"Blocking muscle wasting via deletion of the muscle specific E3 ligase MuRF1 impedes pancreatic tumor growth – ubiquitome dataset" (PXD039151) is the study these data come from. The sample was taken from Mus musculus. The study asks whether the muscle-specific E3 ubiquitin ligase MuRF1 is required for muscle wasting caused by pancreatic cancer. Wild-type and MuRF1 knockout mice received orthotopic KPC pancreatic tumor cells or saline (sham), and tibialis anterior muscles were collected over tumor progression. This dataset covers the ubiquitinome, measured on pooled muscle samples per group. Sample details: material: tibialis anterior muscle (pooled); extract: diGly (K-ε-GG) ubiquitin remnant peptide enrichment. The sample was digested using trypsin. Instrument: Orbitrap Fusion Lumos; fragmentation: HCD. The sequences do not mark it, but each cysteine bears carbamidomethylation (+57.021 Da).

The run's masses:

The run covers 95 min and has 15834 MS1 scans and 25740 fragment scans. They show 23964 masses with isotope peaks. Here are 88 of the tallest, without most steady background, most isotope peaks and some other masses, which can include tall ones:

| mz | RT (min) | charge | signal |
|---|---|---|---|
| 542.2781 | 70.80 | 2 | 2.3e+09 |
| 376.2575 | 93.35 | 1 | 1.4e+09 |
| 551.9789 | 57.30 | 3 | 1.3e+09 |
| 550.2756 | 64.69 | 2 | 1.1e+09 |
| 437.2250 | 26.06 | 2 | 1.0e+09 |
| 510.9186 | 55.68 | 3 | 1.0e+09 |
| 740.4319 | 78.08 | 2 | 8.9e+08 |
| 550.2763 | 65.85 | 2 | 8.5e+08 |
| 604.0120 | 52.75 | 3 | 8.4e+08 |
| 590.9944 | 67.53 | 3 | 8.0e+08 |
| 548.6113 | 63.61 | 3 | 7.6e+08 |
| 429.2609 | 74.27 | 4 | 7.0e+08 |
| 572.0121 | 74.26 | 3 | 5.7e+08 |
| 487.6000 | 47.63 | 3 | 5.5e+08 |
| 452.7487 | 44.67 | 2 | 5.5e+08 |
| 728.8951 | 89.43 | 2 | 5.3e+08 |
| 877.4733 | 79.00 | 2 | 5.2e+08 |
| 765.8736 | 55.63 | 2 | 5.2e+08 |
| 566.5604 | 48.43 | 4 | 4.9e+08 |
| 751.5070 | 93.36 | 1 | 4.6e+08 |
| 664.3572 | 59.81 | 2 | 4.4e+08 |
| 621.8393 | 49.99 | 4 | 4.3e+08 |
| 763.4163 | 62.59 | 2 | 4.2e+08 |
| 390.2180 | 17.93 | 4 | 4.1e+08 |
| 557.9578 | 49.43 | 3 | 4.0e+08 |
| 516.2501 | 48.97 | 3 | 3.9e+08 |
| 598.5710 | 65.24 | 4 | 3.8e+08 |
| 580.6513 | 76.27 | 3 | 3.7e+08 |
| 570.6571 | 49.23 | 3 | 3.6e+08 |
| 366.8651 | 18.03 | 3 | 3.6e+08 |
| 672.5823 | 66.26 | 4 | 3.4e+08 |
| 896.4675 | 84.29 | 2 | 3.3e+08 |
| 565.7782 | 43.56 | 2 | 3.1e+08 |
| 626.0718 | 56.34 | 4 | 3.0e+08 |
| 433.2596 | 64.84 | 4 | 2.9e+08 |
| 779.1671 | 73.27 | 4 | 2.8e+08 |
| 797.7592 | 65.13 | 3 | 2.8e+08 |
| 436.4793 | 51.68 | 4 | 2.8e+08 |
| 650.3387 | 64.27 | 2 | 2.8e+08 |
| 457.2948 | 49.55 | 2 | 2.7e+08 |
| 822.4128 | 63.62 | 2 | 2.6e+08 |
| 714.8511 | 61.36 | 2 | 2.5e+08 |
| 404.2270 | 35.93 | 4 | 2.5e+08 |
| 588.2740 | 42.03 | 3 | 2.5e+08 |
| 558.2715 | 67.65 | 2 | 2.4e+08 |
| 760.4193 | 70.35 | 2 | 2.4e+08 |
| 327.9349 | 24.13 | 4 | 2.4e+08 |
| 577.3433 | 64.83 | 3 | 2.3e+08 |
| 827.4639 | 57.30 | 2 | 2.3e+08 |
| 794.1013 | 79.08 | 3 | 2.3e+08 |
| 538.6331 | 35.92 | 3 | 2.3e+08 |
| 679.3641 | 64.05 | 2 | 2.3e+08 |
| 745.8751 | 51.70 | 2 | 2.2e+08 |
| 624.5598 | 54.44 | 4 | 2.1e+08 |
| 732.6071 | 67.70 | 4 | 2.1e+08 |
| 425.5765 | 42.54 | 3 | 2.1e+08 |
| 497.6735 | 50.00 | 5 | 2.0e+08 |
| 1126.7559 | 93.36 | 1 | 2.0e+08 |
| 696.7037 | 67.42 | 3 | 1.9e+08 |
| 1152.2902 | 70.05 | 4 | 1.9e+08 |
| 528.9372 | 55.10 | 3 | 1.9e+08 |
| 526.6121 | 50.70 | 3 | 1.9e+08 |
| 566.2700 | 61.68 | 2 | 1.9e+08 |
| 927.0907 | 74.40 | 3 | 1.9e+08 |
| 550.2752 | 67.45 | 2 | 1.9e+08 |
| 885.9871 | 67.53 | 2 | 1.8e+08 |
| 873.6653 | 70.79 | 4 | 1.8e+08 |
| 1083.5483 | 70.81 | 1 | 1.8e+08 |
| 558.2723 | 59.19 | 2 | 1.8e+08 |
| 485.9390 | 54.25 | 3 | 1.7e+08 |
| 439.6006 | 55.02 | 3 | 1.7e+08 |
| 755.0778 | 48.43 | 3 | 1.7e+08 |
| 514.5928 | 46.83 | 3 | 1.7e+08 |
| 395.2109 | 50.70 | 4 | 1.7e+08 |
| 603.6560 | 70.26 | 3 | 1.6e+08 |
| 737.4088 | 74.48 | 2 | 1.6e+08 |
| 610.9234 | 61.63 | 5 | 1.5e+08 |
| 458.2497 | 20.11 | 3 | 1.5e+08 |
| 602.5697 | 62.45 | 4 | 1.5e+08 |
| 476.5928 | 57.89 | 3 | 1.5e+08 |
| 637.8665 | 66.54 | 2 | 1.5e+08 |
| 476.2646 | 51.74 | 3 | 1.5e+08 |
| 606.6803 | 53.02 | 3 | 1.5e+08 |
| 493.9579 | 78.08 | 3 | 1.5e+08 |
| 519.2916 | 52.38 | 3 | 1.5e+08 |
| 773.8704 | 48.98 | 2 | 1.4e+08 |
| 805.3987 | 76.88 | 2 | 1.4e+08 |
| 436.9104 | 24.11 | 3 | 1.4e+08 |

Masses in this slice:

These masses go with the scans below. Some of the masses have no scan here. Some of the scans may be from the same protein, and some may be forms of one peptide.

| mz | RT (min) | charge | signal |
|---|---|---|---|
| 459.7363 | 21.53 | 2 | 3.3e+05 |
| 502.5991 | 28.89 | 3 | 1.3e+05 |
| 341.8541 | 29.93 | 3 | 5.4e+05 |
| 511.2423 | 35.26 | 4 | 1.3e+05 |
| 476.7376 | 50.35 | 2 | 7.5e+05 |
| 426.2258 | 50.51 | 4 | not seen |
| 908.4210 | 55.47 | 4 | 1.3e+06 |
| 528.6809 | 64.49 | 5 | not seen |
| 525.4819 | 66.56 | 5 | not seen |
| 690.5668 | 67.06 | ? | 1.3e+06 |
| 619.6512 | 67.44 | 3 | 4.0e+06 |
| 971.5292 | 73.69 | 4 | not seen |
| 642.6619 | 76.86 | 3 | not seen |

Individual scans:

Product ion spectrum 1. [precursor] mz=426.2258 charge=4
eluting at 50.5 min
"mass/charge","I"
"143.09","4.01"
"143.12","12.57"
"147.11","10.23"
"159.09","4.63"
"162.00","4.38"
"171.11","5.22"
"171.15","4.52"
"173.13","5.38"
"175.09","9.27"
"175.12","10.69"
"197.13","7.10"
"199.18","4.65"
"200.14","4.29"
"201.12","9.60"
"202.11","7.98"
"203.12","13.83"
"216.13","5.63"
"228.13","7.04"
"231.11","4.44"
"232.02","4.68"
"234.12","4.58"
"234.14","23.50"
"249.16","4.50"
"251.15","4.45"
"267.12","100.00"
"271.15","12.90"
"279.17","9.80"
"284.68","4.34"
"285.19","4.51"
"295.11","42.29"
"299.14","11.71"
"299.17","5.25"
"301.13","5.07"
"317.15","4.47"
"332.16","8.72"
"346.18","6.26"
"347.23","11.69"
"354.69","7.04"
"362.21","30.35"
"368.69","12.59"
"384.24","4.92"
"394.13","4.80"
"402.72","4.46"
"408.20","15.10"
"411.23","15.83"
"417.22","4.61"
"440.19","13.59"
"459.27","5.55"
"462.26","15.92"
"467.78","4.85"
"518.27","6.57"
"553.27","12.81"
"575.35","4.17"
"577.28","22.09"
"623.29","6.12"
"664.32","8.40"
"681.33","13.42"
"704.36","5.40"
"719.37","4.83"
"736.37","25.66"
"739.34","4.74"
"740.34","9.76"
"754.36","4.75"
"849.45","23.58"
Possible peptides:
1. DNGKHALIIYDDLSK 99%
Protein: ATP synthase F(1) complex subunit alpha, mitochondrial (Atp5f1a, Q03265)
Assigned peaks: y1 at 147.11, y2 at 234.14, y3 at 347.23, y4 at 462.26, y5 at 577.28, y6 at 740.34, b6 at 623.29, b7 at 736.37, b7++ at 368.69, b8 at 849.45, y2-H2O at 216.13, int(YDD) at 394.13

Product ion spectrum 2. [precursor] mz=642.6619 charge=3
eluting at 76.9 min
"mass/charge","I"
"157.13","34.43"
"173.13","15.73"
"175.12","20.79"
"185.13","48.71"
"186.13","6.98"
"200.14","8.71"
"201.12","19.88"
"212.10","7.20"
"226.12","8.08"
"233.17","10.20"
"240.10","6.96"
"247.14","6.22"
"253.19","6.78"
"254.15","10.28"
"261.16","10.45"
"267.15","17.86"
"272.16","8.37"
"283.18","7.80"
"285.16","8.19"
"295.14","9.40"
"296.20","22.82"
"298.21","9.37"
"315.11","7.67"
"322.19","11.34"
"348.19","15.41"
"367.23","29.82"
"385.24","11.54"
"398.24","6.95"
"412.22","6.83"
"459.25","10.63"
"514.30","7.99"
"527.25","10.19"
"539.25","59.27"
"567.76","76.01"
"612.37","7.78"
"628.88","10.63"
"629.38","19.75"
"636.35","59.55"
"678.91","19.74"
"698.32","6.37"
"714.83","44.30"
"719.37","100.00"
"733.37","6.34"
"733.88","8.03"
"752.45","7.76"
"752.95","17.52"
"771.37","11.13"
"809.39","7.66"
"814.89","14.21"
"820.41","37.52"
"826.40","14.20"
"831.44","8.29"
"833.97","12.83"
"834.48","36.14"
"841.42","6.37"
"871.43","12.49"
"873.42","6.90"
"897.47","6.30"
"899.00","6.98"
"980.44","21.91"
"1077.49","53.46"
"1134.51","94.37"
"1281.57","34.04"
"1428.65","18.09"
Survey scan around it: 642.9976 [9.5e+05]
Possible peptides:
1. LALSIFFGPCTPYHFR 99%
Protein: Flavin-containing monooxygenase 1 (Fmo1, P50285)
Assigned peaks: y1 at 175.12, y2 at 322.19, y3 at 459.25, y5 at 719.37, y6 at 820.41, y7 at 980.44, y8 at 1077.49, y8++ at 539.25, y9 at 1134.51, y9++ at 567.76, y10 at 1281.57, y11 at 1428.65, y11++ at 714.83, y12++ at 771.37, y13++ at 814.89, y14++ at 871.43, b2 at 185.13, b3 at 298.21, b4 at 385.24, b4-H2O at 367.23, a2 at 157.13, int(LS-CO) at 173.13, int(LS) at 201.12, int(IF-CO) at 233.17, int(ALS-H2O) at 254.15, int(IF) at 261.16, int(FF-CO) at 267.15, int(ALS) at 272.16, int(FF) at 295.14, int(GPC) at 315.11, int(SIF) at 348.19

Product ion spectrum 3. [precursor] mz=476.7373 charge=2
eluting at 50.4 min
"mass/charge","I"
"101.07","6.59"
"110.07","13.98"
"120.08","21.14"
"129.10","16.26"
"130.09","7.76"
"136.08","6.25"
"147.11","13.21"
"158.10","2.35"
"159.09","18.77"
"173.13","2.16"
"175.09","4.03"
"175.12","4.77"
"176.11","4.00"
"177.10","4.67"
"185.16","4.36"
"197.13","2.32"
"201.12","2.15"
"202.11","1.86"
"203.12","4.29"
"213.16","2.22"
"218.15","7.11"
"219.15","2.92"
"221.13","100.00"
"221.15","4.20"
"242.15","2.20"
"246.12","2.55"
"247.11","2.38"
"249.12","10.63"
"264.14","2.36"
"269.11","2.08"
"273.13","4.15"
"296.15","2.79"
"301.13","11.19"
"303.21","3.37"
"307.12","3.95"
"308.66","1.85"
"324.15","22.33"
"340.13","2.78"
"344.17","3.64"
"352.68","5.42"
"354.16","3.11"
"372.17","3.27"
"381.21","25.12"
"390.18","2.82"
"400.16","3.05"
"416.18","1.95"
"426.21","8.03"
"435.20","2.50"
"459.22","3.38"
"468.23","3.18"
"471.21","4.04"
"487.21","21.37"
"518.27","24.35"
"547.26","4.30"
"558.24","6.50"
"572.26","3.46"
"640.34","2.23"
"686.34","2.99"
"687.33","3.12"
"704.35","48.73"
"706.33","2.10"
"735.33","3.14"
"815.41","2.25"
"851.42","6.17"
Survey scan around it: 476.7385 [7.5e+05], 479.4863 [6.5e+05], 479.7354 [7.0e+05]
Possible peptides:
1. TFWHYAK 99%
Protein: ATP synthase F(0) complex subunit g, mitochondrial (Atp5mg, Q9CPQ8)
Assigned peaks: y1 at 147.11, y2 at 218.15, y3 at 381.21, y4 at 518.27, y5 at 704.35, y5++ at 352.68, y6 at 851.42, y6++ at 426.21, b2 at 249.12, b3 at 435.20, b4 at 572.26, b5 at 735.33, y1-H2O at 129.10, y1-NH3 at 130.09, y2-NH3 at 201.12, y5-NH3 at 687.33, y5-NH3++ at 344.17, a2 at 221.13, p-NH3++ at 468.23, int(HY-CO) at 273.13, int(WH-CO) at 296.15, int(HY) at 301.13, int(WH) at 324.15, int(HYA) at 372.17, int(FWH) at 471.21, int(WHY) at 487.21, int(WHYA) at 558.24, Imm-H at 110.07, Imm-F at 120.08, Imm-Y at 136.08, Imm-W at 159.09

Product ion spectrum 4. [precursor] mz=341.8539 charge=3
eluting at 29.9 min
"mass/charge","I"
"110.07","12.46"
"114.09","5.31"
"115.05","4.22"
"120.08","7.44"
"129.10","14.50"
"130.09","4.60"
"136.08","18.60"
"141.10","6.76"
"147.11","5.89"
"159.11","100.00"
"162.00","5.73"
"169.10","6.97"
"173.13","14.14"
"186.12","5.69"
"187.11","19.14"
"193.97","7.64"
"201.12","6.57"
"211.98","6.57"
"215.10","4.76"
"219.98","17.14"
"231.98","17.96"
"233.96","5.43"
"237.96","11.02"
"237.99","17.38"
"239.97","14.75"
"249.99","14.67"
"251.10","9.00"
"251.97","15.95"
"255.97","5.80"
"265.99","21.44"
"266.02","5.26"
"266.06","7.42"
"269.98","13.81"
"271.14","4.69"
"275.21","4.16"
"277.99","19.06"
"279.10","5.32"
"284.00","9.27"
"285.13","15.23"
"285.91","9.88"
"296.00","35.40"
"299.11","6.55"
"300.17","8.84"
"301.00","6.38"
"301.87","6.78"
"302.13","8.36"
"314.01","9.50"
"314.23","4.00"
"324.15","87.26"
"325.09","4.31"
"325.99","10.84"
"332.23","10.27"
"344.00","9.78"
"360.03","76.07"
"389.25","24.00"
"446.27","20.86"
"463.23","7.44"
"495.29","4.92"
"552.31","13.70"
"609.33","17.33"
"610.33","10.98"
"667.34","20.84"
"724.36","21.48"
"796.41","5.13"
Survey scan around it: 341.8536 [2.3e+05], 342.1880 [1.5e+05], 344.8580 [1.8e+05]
Possible peptides:
1. LSVDYGK[GG]K 90%
Protein: Tubulin alpha-1B chain (Tuba1b, P05213) (or a close relative)
Assigned peaks: y1 at 147.11, y2 at 389.25, y3 at 446.27, y4 at 609.33, y5 at 724.36, b2 at 201.12, y1-H2O at 129.10, y1-NH3 at 130.09, a2 at 173.13, Imm-Y at 136.08

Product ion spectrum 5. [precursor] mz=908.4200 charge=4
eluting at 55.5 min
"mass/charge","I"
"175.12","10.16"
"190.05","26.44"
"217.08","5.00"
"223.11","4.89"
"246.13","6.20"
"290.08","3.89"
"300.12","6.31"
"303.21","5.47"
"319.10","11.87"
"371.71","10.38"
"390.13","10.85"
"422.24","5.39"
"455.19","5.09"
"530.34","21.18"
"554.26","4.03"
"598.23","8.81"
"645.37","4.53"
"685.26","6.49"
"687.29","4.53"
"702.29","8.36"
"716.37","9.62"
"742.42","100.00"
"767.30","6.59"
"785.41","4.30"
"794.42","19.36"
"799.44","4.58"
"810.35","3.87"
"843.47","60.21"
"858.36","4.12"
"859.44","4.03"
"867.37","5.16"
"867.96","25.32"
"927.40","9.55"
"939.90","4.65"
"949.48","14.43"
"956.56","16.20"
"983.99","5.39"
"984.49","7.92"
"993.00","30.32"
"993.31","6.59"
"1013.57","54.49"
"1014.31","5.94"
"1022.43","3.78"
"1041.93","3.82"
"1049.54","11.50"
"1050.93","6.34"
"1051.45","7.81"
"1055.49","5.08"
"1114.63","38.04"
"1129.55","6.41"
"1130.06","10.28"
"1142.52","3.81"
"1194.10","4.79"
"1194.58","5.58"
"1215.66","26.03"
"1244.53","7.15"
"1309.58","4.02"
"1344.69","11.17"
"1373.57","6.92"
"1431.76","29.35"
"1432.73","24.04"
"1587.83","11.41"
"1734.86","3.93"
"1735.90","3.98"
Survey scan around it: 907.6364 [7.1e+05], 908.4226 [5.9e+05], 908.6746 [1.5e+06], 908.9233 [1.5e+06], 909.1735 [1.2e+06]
Possible peptides:
1. [Acetyl]-M[Oxidation]EAAHSK[GG]STEECLSYFGVSETTGLTPDQVKR 99%
Protein: Sarcoplasmic/endoplasmic reticulum calcium ATPase 1 (Atp2a1, Q8R429)
Assigned peaks: y1 at 175.12, y2 at 303.21, y4 at 530.34, y5 at 645.37, y6 at 742.42, y6++ at 371.71, y7 at 843.47, y7++ at 422.24, y8 at 956.56, y9 at 1013.57, y10 at 1114.63, y11 at 1215.66, y12 at 1344.69, y13 at 1431.76, y13++ at 716.37, y15 at 1587.83, y15++ at 794.42, y16++ at 867.96, y17++ at 949.48, y18++ at 993.00, y19++ at 1049.54, y20++ at 1129.55, y21++ at 1194.10, b1 at 190.05, b2 at 319.10, b3 at 390.13, b5 at 598.23, b6 at 685.26, b7 at 927.40, b10 at 1244.53, b11 at 1373.57, b11++ at 687.29, b12++ at 767.30, b14++ at 867.37, b16++ at 1022.43, b17++ at 1050.93, b22++ at 1309.58, y15-H2O++ at 785.41, y16-NH3++ at 859.44, y18-H2O++ at 983.99, y18-NH3++ at 984.49, b7-H2O++ at 455.19, b14-H2O++ at 858.36, b15-H2O++ at 939.90, b17-H2O++ at 1041.93, int(SE) at 217.08, int(EC) at 290.08

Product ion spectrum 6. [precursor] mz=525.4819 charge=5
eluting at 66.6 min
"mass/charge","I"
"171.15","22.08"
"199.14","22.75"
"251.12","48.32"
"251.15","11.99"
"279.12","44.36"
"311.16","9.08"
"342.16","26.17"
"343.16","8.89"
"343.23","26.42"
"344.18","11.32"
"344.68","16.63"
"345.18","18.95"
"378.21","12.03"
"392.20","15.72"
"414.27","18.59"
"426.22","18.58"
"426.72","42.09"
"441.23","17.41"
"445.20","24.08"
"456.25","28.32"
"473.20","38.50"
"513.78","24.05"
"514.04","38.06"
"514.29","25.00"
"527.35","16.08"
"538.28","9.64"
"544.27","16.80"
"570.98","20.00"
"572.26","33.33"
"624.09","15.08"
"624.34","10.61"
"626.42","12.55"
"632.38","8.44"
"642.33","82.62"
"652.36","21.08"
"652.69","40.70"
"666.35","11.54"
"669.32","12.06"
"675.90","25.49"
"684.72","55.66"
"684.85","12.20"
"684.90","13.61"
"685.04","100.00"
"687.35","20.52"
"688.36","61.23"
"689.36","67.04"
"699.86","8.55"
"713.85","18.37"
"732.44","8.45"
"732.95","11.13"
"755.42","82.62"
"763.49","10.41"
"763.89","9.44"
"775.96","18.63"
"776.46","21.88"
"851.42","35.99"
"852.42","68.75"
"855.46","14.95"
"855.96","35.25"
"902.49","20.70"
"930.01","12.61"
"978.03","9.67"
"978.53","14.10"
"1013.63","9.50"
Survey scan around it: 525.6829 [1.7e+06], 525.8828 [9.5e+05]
Possible peptides:
1. MGFHVPPFCSISHLHLHVIAPVK 99%
Protein: Adenosine 5'-monophosphoramidase HINT3 (Hint3, Q9CPS6)
Assigned peaks: y3 at 343.23, y4 at 414.27, y5 at 527.35, y6 at 626.42, y7 at 763.49, y9 at 1013.63, y11++ at 632.38, y12++ at 675.90, y13++ at 732.44, y14++ at 775.96, y15++ at 855.96, y15+++ at 570.98, y17++ at 978.03, y17+++ at 652.36, y18+++ at 684.72, b4 at 473.20, b5 at 572.26, b6 at 669.32, a4 at 445.20, a5 at 544.27, int(GFH) at 342.16, int(GFHV) at 441.23, y17+++ iso1 at 652.69, y13++ iso1 at 732.95, y14++ iso1 at 776.46, y17++ iso1 at 978.53

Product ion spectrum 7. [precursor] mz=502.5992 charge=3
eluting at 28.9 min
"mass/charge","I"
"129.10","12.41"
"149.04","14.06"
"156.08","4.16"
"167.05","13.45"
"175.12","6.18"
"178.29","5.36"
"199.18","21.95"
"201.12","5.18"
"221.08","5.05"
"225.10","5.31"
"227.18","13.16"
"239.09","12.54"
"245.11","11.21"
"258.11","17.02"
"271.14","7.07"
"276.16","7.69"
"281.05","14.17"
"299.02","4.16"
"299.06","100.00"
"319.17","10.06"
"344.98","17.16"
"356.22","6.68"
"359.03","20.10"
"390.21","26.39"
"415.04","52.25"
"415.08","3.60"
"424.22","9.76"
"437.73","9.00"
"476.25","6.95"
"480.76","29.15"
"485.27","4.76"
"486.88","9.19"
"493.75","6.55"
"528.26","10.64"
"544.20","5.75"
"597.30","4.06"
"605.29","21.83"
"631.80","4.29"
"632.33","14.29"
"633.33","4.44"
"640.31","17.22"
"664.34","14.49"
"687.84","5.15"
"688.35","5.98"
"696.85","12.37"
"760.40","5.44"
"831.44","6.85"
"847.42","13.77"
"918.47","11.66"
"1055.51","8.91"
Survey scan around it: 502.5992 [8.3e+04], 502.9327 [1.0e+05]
Possible peptides:
1. LLSHHSAQELAGSR 99%
Protein: Hydroxymethylglutaryl-CoA synthase, mitochondrial (Hmgcs2, P54869)
Assigned peaks: y1 at 175.12, y3 at 319.17, y4 at 390.21, y6 at 632.33, y7 at 760.40, y8 at 831.44, y9 at 918.47, y10 at 1055.51, y10++ at 528.26, y12++ at 640.31, y13++ at 696.85, b2 at 227.18, b8++ at 437.73, y12-NH3++ at 631.80, y13-H2O++ at 687.84, y13-NH3++ at 688.35, b9-NH3++ at 493.75, a2 at 199.18

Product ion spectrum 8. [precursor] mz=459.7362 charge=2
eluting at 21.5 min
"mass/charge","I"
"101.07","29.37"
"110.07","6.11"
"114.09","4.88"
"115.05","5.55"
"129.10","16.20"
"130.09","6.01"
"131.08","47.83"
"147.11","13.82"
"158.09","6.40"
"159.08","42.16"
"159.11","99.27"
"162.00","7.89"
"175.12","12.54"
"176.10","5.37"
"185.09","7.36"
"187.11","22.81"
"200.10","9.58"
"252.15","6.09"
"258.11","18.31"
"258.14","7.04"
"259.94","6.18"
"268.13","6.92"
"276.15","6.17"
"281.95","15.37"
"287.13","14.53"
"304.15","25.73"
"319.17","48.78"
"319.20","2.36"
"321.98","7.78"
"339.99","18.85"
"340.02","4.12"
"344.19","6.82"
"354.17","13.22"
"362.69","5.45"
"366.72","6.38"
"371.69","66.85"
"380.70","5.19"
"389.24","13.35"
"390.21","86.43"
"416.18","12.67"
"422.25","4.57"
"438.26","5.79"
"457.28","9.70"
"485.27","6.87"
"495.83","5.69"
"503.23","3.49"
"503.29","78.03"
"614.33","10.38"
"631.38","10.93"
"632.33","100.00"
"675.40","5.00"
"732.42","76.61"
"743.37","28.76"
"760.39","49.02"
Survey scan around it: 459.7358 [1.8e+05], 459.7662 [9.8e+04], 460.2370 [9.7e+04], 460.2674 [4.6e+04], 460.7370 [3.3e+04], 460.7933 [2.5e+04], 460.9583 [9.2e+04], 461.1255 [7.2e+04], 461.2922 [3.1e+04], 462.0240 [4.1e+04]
Relative to scan 7, the neutral mass is about 587.32 Da lighter. Recurring here: scan 7's y1, y3, y4, y6 and y7.
Possible peptides:
1. SAQELAGSR 99%
Protein: Hydroxymethylglutaryl-CoA synthase, mitochondrial (Hmgcs2, P54869)
Assigned peaks: y1 at 175.12, y3 at 319.17, y4 at 390.21, y5 at 503.29, y5++ at 252.15, y6 at 632.33, y7 at 760.39, y7++ at 380.70, b2 at 159.08, b3 at 287.13, b4 at 416.18, y1-NH3 at 158.09, y6-H2O at 614.33, y7-NH3 at 743.37, y7-H2O++ at 371.69, a2 at 131.08, int(AQ) at 200.10, int(QE) at 258.11, Imm-Q at 101.07

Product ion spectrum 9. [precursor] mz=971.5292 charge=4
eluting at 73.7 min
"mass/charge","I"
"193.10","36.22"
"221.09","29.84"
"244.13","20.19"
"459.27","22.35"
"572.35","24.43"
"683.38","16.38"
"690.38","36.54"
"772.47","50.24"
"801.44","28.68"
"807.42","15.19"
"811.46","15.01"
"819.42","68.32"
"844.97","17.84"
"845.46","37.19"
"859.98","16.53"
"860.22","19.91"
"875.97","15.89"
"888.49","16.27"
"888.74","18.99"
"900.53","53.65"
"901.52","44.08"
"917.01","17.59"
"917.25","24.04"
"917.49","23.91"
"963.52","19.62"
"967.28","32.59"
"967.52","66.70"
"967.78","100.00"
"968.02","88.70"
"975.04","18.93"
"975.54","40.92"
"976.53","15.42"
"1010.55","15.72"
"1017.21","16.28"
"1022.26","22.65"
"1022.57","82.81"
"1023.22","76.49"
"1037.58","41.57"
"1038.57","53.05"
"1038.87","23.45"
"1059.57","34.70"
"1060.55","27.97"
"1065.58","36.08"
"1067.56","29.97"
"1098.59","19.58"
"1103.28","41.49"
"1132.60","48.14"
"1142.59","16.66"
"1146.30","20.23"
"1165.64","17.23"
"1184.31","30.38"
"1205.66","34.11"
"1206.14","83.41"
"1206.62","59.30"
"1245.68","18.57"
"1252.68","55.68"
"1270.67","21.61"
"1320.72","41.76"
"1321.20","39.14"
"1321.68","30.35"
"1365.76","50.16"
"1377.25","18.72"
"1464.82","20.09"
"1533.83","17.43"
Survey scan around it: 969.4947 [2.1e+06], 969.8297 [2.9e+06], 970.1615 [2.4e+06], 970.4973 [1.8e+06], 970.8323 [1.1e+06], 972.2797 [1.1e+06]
Possible peptides:
1. GYLDKLEPSKITKFENAFLSHVISQHQSLLGNIR 99%
Protein: ATP synthase F(1) complex subunit alpha, mitochondrial (Atp5f1a, Q03265)
Assigned peaks: y4 at 459.27, y5 at 572.35, y7 at 772.47, y8 at 900.53, y9 at 1037.58, y10 at 1165.64, y11 at 1252.68, y12 at 1365.76, y12++ at 683.38, y13 at 1464.82, y14++ at 801.44, y15++ at 844.97, y16++ at 901.52, y17++ at 975.04, y18++ at 1010.55, y19++ at 1067.56, y21++ at 1205.66, b2 at 221.09, b6 at 690.38, b7 at 819.42, b17++ at 968.02, b20-H2O++ at 1132.60, a2 at 193.10, p-NH3++++ at 967.28, int(DK) at 244.13, p-NH3++++ iso1 at 967.52, p-NH3++++ iso2 at 967.78, y17++ iso1 at 975.54

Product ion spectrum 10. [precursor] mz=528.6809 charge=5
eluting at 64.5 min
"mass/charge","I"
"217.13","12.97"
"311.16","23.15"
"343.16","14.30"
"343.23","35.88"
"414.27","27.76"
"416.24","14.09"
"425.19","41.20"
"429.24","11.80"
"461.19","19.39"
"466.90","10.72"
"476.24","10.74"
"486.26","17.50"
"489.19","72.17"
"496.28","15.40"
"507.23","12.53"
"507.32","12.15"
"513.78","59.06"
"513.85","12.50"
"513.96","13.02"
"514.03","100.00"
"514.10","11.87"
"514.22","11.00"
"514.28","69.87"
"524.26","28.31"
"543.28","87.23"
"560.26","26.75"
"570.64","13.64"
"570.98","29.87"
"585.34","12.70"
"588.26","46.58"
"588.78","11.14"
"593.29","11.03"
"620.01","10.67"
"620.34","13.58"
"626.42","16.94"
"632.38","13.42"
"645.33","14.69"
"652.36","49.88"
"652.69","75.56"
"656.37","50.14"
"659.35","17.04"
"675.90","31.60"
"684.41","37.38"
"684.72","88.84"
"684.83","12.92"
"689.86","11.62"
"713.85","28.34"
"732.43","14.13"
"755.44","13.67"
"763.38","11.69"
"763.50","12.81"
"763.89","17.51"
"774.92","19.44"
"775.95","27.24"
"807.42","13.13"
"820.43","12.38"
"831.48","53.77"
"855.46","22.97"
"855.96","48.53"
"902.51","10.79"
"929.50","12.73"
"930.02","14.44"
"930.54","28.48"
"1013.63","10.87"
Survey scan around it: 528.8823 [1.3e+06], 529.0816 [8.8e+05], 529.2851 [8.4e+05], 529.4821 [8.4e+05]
Relative to scan 6, this peptide measures about 15.99 Da heavier. Shared peaks include scan 6's y9, y11++, y12++, y14++, y15++, y15+++, y17+++ and y18+++. Moved by the same mass: scan 6's b4 to 489.19, b5 to 588.26.
Possible peptides:
1. M[Oxidation]GFHVPPFCSISHLHLHVIAPVK 99%
Protein: Adenosine 5'-monophosphoramidase HINT3 (Hint3, Q9CPS6)
Assigned peaks: y3 at 343.23, y4 at 414.27, y6 at 626.42, y7 at 763.50, y9 at 1013.63, y9++ at 507.32, y11++ at 632.38, y12++ at 675.90, y14++ at 775.95, y15++ at 855.96, y15+++ at 570.98, y16++ at 929.50, y16+++ at 620.01, y17+++ at 652.36, y18+++ at 684.72, b4 at 489.19, b5 at 588.26, b6++ at 343.16, b4-CH4SO at 425.19, b5-CH4SO at 524.26, a4 at 461.19, a5 at 560.26, y16+++ iso1 at 620.34, y17+++ iso1 at 652.69

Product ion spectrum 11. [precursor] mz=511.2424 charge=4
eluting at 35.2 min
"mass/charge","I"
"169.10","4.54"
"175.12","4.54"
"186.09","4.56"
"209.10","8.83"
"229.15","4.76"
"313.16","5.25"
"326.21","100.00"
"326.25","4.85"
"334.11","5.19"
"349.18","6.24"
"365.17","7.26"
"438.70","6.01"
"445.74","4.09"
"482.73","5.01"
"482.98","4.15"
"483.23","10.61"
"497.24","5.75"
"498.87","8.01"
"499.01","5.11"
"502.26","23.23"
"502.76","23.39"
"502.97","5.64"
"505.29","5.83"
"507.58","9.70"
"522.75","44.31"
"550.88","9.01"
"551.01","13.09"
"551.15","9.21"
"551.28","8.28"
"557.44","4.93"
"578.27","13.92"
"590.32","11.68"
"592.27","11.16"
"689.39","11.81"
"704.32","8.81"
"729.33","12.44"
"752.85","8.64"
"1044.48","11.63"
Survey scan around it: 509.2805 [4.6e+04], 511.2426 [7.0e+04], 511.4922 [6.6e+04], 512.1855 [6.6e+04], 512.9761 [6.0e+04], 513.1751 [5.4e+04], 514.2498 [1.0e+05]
Possible peptides:
1. HASK[GG]PSFEPAFHQDSSR 99%
Protein: Myopalladin (Mypn, Q5DTJ9)
Assigned peaks: y1 at 175.12, y3 at 349.18, y5 at 592.27, y6 at 729.33, y6++ at 365.17, y7++ at 438.70, y9 at 1044.48, y9++ at 522.75, y12++ at 704.32, y13++ at 752.85, b2 at 209.10, y10-H2O++ at 578.27

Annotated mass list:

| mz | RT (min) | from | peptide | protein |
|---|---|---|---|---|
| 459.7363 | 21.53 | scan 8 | SAQELAGSR | Hmgcs2 |
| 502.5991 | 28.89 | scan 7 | LLSHHSAQELAGSR | Hmgcs2 |
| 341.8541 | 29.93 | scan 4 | LSVDYGK[GG]K | Tuba1b (or a close relative) |
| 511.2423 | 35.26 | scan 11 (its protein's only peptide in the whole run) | HASK[GG]PSFEPAFHQDSSR | Mypn (rests on one peptide) |
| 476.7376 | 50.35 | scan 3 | TFWHYAK | Atp5mg |
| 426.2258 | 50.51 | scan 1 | DNGKHALIIYDDLSK | Atp5f1a |
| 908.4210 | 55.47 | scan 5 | [Acetyl]-M[Oxidation]EAAHSK[GG]STEECLSYFGVSETTGLTPDQVKR | Atp2a1 |
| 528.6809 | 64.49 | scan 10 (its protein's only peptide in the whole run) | M[Oxidation]GFHVPPFCSISHLHLHVIAPVK | Hint3 (rests on one peptide) |
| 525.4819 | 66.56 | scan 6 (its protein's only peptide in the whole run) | MGFHVPPFCSISHLHLHVIAPVK | Hint3 (rests on one peptide) |
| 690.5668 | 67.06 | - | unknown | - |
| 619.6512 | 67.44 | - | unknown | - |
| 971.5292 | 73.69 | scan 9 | GYLDKLEPSKITKFENAFLSHVISQHQSLLGNIR | Atp5f1a |
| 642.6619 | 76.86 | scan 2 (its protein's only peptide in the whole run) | LALSIFFGPCTPYHFR | Fmo1 (rests on one peptide) |

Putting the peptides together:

- Scans 1 and 9: 2 peptides of ATP synthase F(1) complex subunit alpha, mitochondrial (Atp5f1a, Q03265). These scans cover residues 302-316 and 494-527 of its 553 residues.
- Scans 7 and 8: 2 peptides of Hydroxymethylglutaryl-CoA synthase, mitochondrial (Hmgcs2, P54869). These scans cover residues 393-406 of its 508 residues.